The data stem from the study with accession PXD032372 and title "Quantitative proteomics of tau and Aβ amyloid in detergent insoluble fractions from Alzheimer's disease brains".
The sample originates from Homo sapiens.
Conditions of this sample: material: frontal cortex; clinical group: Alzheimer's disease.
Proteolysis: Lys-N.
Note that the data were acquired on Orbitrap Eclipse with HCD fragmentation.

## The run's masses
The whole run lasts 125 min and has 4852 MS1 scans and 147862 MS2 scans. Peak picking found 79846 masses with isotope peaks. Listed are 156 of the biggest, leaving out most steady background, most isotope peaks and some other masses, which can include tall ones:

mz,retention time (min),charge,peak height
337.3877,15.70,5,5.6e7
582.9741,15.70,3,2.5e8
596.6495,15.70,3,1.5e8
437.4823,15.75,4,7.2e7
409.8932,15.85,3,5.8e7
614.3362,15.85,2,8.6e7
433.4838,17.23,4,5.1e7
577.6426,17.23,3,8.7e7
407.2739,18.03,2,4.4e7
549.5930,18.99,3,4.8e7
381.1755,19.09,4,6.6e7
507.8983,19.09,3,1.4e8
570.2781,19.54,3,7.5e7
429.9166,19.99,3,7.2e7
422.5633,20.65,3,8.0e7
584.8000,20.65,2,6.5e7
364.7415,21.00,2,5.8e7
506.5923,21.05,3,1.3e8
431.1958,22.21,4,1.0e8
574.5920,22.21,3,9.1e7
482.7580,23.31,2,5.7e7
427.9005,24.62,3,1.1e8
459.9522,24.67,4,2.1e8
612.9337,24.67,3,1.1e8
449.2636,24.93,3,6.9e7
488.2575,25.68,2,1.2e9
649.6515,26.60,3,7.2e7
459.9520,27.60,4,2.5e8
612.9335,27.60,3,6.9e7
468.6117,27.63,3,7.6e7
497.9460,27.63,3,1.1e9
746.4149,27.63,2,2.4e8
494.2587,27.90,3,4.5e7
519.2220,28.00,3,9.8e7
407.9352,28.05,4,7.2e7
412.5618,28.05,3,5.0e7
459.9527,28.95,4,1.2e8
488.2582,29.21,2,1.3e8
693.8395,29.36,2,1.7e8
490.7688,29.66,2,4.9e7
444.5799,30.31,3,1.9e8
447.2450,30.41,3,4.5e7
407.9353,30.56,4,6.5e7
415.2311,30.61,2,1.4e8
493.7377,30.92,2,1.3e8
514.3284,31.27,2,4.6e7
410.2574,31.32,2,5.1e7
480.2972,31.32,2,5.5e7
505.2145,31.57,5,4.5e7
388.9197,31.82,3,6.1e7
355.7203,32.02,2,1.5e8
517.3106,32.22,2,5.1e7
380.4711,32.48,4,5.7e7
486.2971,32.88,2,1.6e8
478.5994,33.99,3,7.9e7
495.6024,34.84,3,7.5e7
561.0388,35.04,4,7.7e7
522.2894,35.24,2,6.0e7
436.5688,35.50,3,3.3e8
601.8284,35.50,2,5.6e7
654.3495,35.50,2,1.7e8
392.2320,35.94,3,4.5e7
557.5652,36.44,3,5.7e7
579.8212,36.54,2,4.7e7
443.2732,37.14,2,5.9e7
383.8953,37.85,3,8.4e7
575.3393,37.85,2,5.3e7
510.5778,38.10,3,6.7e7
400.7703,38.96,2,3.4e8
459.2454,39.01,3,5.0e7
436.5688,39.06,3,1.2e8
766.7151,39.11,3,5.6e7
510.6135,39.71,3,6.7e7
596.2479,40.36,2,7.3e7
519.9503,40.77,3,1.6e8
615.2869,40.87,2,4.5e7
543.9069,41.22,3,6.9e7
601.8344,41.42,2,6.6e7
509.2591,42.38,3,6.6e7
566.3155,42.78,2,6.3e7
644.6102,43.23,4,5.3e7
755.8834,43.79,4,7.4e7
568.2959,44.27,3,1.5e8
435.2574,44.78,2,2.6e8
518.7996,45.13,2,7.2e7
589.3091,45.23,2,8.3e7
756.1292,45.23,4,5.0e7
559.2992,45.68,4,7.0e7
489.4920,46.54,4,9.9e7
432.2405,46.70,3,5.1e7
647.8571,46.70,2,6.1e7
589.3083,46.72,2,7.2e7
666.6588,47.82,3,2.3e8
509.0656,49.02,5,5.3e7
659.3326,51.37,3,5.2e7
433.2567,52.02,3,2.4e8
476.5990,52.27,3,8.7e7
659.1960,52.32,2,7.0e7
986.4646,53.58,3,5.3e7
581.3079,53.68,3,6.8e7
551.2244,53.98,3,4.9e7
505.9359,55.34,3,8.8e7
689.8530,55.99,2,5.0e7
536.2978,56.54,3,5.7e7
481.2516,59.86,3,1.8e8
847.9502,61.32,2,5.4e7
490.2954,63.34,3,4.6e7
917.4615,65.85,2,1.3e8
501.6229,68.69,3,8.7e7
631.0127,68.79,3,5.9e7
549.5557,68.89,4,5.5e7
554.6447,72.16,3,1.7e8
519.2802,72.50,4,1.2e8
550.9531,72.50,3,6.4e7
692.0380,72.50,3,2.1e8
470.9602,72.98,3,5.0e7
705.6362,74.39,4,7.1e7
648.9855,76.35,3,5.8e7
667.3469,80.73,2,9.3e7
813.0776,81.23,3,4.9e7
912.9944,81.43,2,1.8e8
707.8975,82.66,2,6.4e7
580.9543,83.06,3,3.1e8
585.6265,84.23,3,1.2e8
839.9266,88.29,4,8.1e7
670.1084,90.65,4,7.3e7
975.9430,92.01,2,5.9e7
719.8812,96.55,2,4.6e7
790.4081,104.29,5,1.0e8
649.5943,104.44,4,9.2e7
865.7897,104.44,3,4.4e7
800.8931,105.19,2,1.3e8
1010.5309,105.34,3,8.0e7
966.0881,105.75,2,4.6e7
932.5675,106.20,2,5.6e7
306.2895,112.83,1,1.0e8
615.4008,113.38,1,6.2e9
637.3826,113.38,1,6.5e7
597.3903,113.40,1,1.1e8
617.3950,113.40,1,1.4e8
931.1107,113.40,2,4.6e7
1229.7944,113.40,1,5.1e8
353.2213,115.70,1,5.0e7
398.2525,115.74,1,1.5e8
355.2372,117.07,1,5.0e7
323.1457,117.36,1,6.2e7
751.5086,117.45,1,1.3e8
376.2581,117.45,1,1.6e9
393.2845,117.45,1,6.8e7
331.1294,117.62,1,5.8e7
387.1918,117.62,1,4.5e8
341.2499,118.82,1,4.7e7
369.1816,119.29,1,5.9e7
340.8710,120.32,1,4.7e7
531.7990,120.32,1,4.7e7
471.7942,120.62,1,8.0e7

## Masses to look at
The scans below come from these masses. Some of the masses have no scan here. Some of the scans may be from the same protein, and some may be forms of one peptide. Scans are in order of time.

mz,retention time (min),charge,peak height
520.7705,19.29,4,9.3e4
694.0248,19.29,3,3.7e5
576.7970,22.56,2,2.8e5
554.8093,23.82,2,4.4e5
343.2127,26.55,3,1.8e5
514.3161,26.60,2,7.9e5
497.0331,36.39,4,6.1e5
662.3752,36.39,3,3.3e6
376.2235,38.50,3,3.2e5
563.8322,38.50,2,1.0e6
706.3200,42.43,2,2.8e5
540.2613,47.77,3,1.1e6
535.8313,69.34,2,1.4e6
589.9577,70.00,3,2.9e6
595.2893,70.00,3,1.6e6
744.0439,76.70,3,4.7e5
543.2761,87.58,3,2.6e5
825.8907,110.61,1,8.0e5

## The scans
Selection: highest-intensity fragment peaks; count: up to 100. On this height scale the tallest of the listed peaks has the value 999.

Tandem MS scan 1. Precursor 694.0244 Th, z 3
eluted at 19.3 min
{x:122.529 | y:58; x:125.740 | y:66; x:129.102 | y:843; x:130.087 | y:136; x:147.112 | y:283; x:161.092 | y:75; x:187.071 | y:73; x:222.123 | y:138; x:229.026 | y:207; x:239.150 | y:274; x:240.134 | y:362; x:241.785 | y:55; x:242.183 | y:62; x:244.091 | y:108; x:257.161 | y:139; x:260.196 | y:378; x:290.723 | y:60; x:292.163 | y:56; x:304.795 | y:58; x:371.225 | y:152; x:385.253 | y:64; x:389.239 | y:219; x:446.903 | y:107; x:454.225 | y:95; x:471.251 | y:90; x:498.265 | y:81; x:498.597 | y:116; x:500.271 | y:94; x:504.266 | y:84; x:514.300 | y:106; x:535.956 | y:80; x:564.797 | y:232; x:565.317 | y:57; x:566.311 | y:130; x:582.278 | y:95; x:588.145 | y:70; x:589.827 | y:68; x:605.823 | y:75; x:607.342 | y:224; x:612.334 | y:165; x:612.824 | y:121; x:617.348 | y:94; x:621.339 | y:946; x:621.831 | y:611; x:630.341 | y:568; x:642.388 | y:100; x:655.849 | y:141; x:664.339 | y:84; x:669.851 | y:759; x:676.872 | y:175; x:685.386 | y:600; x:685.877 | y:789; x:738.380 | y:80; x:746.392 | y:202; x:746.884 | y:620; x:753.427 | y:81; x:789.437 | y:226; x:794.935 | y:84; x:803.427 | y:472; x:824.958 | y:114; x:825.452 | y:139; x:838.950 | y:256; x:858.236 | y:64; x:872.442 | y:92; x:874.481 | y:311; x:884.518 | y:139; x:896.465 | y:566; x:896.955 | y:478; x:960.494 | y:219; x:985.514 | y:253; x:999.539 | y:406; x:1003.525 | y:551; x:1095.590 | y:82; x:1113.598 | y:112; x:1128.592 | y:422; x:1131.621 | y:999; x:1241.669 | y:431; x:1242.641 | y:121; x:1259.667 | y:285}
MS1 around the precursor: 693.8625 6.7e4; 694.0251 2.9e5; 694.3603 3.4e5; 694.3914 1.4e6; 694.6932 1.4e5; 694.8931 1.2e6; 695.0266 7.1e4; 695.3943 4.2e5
Sequence: KTRSSRHTQGAQPGLADQAA
Match confidence: 90%
From: SRC kinase signaling inhibitor 1 (SRCIN1, Q9C0H9)
Fragment matches:
669.851: b_12++
746.884: b_14++
896.465: b_17++
803.427: b_15++
838.950: b_16++
960.494: b_18++
738.380: b_14-NH3++
161.092: y_2
605.823: b_11++

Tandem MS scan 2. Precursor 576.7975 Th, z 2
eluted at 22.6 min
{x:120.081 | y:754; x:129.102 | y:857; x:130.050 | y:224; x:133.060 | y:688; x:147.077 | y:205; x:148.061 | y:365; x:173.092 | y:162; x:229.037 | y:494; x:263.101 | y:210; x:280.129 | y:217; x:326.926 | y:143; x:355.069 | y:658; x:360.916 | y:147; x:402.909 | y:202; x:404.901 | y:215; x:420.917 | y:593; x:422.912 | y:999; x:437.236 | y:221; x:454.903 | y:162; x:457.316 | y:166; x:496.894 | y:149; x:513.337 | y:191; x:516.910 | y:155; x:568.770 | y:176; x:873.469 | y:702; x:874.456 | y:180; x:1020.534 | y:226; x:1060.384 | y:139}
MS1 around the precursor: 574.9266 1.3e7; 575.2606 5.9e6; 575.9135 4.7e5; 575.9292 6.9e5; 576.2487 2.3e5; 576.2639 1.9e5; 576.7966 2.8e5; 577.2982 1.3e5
Sequence: KKVTAETDFN
Match confidence: 85%
From: SRC kinase signaling inhibitor 1 (SRCIN1, Q9C0H9)
Fragment matches:
120.081: imm(F)
873.469: b_8
133.060: y_1
1020.534: b_9
437.236: b_8++
280.129: y_2
263.101: y_2-NH3
457.316: b_4

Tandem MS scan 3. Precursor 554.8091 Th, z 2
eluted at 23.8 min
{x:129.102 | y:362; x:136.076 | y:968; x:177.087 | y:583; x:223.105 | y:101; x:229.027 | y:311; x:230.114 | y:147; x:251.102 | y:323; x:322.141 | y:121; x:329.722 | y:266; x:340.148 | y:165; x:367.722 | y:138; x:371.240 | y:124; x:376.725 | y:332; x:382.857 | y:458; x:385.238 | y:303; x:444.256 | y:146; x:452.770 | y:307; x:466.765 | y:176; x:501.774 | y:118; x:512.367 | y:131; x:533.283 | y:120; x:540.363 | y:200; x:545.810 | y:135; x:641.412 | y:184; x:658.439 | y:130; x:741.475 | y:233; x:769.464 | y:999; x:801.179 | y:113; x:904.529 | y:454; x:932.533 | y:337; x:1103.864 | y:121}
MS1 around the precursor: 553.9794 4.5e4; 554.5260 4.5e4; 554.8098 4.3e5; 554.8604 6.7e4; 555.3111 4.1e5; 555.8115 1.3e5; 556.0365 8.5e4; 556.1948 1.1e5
Sequence: KRAALTQYSA
Match confidence: 90%
From: SRC kinase signaling inhibitor 1 (SRCIN1, Q9C0H9)
Fragment matches:
769.464: b_7
136.076: imm(Y)
177.087: y_2
932.533: b_8
376.725: b_7-NH3++
251.102: internal YS
385.238: b_7++
741.475: a_7
540.363: b_5
641.412: b_6
466.765: b_8++
340.148: y_3
230.114: internal TQ
545.810: precursor-H2O++
512.367: a_5
322.141: y_3-H2O
501.774: b_9-NH3++
223.105: internal YS-CO

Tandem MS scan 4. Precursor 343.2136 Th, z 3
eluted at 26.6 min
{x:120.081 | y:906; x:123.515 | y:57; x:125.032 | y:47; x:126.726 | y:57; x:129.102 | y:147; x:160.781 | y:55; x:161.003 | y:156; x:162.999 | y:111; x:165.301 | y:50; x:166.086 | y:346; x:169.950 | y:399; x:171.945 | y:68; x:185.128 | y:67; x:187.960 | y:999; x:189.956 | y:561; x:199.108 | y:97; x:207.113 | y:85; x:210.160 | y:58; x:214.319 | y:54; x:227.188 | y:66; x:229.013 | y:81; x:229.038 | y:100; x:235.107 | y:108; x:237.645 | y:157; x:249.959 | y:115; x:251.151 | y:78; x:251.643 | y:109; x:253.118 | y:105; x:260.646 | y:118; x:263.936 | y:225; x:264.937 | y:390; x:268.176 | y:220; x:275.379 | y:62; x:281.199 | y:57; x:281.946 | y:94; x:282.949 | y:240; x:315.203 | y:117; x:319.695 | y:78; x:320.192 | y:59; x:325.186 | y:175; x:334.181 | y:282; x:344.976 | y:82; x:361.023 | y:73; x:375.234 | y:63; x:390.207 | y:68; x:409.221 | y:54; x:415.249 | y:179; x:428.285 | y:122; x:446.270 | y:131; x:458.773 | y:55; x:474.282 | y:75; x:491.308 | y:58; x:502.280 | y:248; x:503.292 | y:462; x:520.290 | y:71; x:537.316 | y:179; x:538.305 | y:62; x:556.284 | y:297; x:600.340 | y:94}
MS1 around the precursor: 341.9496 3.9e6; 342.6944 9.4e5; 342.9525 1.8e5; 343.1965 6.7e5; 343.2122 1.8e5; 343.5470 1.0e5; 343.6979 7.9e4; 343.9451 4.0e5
Sequence: KVVTPGASRL
Match confidence: 90%
From: SRC kinase signaling inhibitor 1 (SRCIN1, Q9C0H9)
Fragment matches:
503.292: y_5
446.270: y_4
428.285: b_4
600.340: y_6
375.234: y_3
210.160: b_2-H2O

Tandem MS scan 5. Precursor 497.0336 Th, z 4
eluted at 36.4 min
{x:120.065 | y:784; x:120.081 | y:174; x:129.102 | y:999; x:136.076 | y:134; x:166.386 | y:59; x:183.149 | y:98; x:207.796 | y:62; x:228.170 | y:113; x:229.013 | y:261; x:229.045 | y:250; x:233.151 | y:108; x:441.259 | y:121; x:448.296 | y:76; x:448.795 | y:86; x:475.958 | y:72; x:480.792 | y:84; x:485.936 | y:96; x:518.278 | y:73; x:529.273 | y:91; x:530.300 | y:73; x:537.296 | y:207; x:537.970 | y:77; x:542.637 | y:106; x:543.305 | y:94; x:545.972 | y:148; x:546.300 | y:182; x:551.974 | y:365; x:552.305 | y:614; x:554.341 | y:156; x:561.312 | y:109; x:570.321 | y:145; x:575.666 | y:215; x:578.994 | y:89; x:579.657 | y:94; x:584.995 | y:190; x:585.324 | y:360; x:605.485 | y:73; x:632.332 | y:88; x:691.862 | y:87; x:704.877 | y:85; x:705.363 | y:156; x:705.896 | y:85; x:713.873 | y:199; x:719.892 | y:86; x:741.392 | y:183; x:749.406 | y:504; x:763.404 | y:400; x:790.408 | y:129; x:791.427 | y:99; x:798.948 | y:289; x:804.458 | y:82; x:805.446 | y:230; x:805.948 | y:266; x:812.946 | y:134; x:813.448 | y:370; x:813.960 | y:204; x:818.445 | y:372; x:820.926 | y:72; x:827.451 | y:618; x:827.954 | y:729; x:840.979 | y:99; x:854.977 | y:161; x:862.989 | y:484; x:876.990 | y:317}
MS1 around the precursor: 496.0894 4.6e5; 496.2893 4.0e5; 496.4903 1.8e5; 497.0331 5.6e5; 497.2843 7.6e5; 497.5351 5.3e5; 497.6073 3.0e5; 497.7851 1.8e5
Sequence: KVSQLQERTGRTAPTVIT
Match confidence: 90%
From: Phosphoglucomutase-1 (PGM1, P36871)
Fragment matches:
120.065: y_1
827.954: b_15++ isotope
827.451: b_15++
552.305: b_15+++ isotope
818.445: b_15-H2O++
813.448: b_7
551.974: b_15+++
585.324: b_16+++ isotope
876.990: b_16++
584.995: b_16+++
228.170: b_2
233.151: y_2
485.936: b_13+++
719.892: b_13-NH3++

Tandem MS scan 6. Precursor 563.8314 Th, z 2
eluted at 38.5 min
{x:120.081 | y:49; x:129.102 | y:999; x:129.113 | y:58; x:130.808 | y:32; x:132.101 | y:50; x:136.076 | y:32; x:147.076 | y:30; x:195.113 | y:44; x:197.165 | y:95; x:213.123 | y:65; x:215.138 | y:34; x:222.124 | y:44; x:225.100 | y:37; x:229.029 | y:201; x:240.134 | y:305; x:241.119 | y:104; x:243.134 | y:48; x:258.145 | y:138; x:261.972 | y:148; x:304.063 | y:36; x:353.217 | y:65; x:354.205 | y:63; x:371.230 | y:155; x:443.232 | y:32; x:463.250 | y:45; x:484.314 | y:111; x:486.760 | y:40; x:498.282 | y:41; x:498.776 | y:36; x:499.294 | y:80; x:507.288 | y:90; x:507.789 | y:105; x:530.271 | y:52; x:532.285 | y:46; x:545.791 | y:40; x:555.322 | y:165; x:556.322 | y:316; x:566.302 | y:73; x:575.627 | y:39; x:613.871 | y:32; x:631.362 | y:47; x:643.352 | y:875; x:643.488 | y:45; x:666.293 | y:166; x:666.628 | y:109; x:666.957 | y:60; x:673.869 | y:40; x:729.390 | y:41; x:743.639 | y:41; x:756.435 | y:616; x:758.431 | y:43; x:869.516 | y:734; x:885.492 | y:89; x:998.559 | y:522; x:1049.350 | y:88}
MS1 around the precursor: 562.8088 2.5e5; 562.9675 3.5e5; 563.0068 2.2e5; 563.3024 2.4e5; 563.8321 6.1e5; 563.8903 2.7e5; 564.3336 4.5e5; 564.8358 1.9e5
Sequence: KELLSGPNRL
Match confidence: 99%
From: Phosphoglucomutase-1 (PGM1, P36871)
Fragment matches:
643.352: y_6
869.516: y_8
756.435: y_7
998.559: y_9
556.322: y_5
240.134: b_2-H2O
555.322: precursor-NH3++
371.230: b_3
258.145: b_2
484.314: b_4
241.119: b_2-NH3
499.294: y_4
353.217: b_3-H2O
354.205: b_3-NH3
129.113: imm(R)
132.101: y_1
243.134: internal EL
498.282: b_9++
215.138: internal EL-CO

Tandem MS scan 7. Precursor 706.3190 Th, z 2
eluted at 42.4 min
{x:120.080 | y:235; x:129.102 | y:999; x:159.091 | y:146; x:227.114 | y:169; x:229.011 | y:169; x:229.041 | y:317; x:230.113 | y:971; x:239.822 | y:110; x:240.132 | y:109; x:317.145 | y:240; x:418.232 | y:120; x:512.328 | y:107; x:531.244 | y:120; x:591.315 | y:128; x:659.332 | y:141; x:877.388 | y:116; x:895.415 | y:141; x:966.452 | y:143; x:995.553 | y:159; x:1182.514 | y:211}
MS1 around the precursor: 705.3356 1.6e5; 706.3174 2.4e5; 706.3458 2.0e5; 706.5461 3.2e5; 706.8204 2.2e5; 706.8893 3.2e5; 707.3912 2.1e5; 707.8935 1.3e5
Sequence: KDSGSSSVFAESPGG
Match confidence: 90%
From: SRC kinase signaling inhibitor 1 (SRCIN1, Q9C0H9)
Fragment matches:
230.113: y_3
317.145: y_4
120.080: imm(F)
966.452: b_10
895.415: b_9

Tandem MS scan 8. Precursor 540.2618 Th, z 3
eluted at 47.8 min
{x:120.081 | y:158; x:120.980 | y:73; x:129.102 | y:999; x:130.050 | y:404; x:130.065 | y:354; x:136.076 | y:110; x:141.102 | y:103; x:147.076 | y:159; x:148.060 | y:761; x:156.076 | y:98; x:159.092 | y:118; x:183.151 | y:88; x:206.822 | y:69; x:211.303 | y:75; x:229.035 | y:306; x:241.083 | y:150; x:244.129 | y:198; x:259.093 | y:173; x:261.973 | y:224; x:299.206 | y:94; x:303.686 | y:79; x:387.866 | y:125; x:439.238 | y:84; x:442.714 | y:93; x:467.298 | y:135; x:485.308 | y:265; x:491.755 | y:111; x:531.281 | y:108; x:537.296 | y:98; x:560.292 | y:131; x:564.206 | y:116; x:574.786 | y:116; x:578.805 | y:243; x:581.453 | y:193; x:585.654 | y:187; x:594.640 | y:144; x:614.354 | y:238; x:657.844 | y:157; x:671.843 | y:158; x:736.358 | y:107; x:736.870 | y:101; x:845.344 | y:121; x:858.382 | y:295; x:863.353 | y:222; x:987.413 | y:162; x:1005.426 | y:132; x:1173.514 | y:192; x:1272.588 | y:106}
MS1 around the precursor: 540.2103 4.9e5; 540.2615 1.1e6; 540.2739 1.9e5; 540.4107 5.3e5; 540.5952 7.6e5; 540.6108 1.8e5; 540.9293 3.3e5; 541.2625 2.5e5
Sequence: KAVSVEAAERDWEE
Match confidence: 99%
From: SRC kinase signaling inhibitor 1 (SRCIN1, Q9C0H9)
Fragment matches:
148.060: y_1
130.050: y_1-H2O
485.308: b_5
578.805: b_11++
614.354: b_6
863.353: y_6
259.093: y_2-H2O
987.413: y_8-H2O
671.843: b_12++
467.298: b_5-H2O
1005.426: y_8
845.344: y_6-H2O
159.092: imm(W)
736.358: b_13++
141.102: b_3-H2O++
299.206: b_3

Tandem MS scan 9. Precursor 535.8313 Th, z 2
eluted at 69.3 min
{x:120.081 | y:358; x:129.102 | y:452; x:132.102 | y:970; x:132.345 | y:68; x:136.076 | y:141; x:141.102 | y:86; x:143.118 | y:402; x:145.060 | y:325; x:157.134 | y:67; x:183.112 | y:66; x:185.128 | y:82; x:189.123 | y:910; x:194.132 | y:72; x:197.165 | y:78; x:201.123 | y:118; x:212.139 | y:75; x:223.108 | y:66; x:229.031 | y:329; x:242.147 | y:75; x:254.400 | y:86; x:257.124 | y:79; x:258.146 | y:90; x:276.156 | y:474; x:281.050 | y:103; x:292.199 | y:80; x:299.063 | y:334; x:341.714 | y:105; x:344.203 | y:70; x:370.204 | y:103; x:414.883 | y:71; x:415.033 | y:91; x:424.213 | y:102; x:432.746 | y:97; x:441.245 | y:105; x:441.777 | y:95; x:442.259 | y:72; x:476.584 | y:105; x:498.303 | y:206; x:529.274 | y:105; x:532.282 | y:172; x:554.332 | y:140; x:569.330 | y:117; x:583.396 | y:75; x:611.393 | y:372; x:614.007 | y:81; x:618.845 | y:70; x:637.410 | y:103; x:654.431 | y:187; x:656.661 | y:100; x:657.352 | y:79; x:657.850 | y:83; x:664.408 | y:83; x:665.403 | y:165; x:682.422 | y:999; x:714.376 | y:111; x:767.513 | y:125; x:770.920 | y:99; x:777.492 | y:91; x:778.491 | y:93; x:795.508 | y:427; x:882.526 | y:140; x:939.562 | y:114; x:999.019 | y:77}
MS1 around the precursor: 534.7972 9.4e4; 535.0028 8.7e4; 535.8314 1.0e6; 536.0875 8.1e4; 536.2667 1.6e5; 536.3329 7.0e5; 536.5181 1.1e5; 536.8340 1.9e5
Sequence: KIQQLAISGL
Match confidence: 99%
From: AP-3 complex subunit mu-2 (AP3M2, P53677) (or a close relative)
Fragment matches:
682.422: b_6
132.102: y_1
189.123: y_2
276.156: y_3
795.508: b_7
611.393: b_5
145.060: internal SG
498.303: b_4
654.431: a_6
665.403: b_6-NH3
767.513: a_7
201.123: internal IS
939.562: b_9
341.714: b_6++
441.245: internal QQLA
441.777: b_8++
778.491: b_7-NH3
777.492: b_7-H2O
258.146: y_3-H2O
664.408: b_6-H2O
185.128: internal LA
257.124: internal QQ
583.396: a_5
157.134: internal LA-CO
183.112: internal IS-H2O

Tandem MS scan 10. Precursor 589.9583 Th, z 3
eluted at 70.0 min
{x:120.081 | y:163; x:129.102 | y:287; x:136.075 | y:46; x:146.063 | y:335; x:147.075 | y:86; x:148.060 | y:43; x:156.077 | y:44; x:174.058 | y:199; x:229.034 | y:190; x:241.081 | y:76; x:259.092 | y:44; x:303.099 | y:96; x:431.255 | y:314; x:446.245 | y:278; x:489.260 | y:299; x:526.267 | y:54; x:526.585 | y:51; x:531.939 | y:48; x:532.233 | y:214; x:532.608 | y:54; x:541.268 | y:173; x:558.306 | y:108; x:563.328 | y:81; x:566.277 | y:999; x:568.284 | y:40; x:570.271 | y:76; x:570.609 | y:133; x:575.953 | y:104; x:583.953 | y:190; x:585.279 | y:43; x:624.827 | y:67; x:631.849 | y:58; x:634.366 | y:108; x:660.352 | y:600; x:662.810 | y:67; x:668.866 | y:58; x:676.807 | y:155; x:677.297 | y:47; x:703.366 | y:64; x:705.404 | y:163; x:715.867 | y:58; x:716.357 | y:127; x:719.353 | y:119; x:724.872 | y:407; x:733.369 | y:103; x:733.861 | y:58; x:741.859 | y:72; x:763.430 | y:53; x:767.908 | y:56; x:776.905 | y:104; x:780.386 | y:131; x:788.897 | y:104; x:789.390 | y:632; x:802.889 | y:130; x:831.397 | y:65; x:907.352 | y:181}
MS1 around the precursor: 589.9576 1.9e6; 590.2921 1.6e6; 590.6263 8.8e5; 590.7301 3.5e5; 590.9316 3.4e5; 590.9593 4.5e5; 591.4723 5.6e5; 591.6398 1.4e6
Sequence: [Acetyl]-MEEGFRDRAAFIRGA
Match confidence: 99%
From: Synaptic vesicle glycoprotein 2A (SV2A, Q7L0J3)
Fragment matches:
789.390: y_14-NH3++
660.352: y_12-NH3++
724.872: y_13-NH3++
146.063: a_1
431.255: y_8++
489.260: y_13+++
446.245: y_12+++
532.233: b_8++
174.058: b_1
583.953: precursor-H2O+++
907.352: b_7
705.404: y_7
120.081: imm(F)
676.807: b_11++
802.889: b_13-NH3++
634.366: y_6
558.306: y_10-NH3++
788.897: y_14-H2O++
303.099: b_2
147.075: y_2
563.328: y_5
241.081: internal EE-H2O
831.397: b_14-NH3++
668.866: y_12++
631.849: y_11-NH3++
259.092: internal EE

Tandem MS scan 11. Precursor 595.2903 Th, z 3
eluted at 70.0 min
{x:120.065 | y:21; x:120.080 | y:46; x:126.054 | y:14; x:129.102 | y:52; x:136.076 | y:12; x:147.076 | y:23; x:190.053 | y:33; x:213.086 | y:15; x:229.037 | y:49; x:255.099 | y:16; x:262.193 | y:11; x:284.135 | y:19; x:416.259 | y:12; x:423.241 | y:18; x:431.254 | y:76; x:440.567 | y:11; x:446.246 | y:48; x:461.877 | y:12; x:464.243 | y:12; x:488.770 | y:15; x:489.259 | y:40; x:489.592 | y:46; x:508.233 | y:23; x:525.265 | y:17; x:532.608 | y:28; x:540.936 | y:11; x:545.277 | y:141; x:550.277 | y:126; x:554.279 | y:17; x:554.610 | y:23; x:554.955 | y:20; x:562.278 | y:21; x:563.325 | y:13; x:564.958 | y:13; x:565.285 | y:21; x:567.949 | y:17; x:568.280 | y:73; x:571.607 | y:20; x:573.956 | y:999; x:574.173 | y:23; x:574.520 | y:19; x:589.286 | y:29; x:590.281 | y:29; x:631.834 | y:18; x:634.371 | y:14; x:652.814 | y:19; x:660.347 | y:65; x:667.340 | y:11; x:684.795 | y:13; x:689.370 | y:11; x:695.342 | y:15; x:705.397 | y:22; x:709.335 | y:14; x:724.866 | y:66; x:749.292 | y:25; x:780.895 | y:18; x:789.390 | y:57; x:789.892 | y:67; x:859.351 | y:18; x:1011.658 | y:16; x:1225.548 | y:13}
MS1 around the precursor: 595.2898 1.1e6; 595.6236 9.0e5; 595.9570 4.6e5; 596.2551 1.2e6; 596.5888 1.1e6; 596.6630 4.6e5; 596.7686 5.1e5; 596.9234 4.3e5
Against scan 10, the neutral mass is about 16.00 Da heavier. Shared peaks include scan 10's y_2, y_5, y_6, y_7, y_8++, y_12+++ and y_13+++. Moved by the same mass, divided by the ion's charge: scan 10's b_1 to 190.053, b_11++ to 684.795.
Sequence: [Acetyl]-M[Oxidation]EEGFRDRAAFIRGA
Match confidence: 99%
From: Synaptic vesicle glycoprotein 2A (SV2A, Q7L0J3)
Fragment matches:
573.956: precursor-CH4SO+++
431.254: y_8++
789.892: y_14-NH3++ isotope
724.866: y_13-NH3++
660.347: y_12-NH3++
789.390: y_14-NH3++
446.246: y_12+++
489.592: y_13+++ isotope
120.080: imm(F)
489.259: y_13+++
190.053: b_1
589.286: precursor-H2O+++
147.076: y_2
705.397: y_7
859.351: b_7-CH4SO
631.834: y_11-NH3++
488.770: y_9++
634.371: y_6
563.325: y_5
684.795: b_11++
416.259: y_4

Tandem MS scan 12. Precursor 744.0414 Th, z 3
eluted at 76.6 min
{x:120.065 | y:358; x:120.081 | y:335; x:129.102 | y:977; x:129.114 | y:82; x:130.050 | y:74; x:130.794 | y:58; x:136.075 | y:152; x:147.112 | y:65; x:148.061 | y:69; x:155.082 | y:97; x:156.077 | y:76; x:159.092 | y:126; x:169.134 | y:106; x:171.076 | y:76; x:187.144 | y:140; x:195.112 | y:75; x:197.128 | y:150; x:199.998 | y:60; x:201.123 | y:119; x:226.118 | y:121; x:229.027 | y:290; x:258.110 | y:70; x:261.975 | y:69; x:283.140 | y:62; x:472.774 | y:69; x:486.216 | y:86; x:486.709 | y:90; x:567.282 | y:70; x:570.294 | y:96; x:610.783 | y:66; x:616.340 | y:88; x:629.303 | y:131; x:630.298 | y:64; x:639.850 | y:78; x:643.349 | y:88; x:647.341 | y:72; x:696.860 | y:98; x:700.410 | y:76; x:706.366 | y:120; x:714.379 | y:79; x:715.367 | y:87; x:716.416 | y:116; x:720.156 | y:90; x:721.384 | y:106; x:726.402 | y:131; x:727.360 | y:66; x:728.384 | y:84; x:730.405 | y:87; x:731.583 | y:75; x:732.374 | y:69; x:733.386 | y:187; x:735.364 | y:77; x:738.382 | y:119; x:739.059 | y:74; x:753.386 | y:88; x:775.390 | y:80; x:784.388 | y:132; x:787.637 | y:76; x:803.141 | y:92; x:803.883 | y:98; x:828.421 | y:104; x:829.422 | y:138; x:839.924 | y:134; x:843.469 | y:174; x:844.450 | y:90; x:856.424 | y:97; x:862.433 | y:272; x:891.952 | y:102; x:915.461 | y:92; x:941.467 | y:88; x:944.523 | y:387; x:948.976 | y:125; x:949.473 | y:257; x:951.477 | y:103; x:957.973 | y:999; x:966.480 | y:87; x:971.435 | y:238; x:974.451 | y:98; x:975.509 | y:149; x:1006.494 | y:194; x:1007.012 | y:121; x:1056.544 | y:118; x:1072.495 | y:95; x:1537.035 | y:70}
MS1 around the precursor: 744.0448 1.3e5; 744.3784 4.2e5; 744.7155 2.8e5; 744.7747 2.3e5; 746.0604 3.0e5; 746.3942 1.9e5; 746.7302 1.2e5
Sequence: KGVLNMSLTPSQGTHTFDPVT
Match confidence: 90%
From: AP-3 complex subunit mu-2 (AP3M2, P53677)
Fragment matches:
957.973: b_18++
944.523: b_9
120.065: y_1
120.081: imm(F)
949.473: b_18-NH3++
1006.494: b_19++
843.469: b_8
948.976: b_18-H2O++
201.123: y_2-H2O
738.382: precursor-NH3+++
891.952: b_17-NH3++
974.451: y_9
643.349: b_6
730.405: b_7
472.774: b_9++

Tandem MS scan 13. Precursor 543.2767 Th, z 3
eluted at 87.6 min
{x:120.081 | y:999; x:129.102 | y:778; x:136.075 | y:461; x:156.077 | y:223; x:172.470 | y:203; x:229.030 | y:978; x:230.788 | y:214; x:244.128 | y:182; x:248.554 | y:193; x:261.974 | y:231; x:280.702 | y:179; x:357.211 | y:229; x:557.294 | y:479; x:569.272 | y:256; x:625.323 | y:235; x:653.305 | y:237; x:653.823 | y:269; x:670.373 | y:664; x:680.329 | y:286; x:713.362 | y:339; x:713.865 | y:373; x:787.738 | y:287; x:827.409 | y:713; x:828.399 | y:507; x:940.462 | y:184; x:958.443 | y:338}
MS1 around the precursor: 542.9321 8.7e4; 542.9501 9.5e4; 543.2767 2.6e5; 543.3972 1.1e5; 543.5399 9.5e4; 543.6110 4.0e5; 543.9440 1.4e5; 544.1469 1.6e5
Sequence: KDLEALMFDRSFVG
Match confidence: 99%
From: Phosphoglucomutase-1 (PGM1, P36871)
Fragment matches:
120.081: imm(F)
827.409: y_7
670.373: b_6
557.294: b_5
958.443: y_8
680.329: y_6
653.823: b_11++
357.211: b_3
244.128: b_2

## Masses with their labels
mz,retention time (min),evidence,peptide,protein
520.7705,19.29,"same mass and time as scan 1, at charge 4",KTRSSRHTQGAQPGLADQAA,SRCIN1
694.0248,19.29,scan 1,KTRSSRHTQGAQPGLADQAA,SRCIN1
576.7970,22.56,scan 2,KKVTAETDFN,SRCIN1
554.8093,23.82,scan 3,KRAALTQYSA,SRCIN1
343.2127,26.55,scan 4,KVVTPGASRL,SRCIN1
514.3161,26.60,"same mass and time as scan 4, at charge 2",KVVTPGASRL,SRCIN1
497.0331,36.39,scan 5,KVSQLQERTGRTAPTVIT,PGM1
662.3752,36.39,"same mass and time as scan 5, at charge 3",KVSQLQERTGRTAPTVIT,PGM1
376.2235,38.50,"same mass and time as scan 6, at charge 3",KELLSGPNRL,PGM1
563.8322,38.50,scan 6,KELLSGPNRL,PGM1
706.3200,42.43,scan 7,KDSGSSSVFAESPGG,SRCIN1
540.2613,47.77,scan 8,KAVSVEAAERDWEE,SRCIN1
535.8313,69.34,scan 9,KIQQLAISGL,AP3M2 (or a close relative)
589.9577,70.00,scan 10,[Acetyl]-MEEGFRDRAAFIRGA,SV2A
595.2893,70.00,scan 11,[Acetyl]-M[Oxidation]EEGFRDRAAFIRGA,SV2A
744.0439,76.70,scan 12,KGVLNMSLTPSQGTHTFDPVT,AP3M2
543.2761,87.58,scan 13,KDLEALMFDRSFVG,PGM1
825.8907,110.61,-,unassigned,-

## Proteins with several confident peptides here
- Scans 1, 2, 3, 4, 7 and 8: 6 peptides of SRC kinase signaling inhibitor 1 (SRCIN1, Q9C0H9). These scans cover residues 115-134, 511-525, 846-855, 904-927 and 1100-1109 of its 1183 residues.
- Scans 5, 6 and 13: 3 peptides of Phosphoglucomutase-1 (PGM1, P36871). These scans cover residues 209-218, 443-456 and 545-562 of its 562 residues.
- Scans 9 and 12: 2 peptides of AP-3 complex subunit mu-2 (AP3M2, P53677). These scans cover residues 316-336 and 378-387 of its 418 residues. 1 of the peptides could also come from a close relative.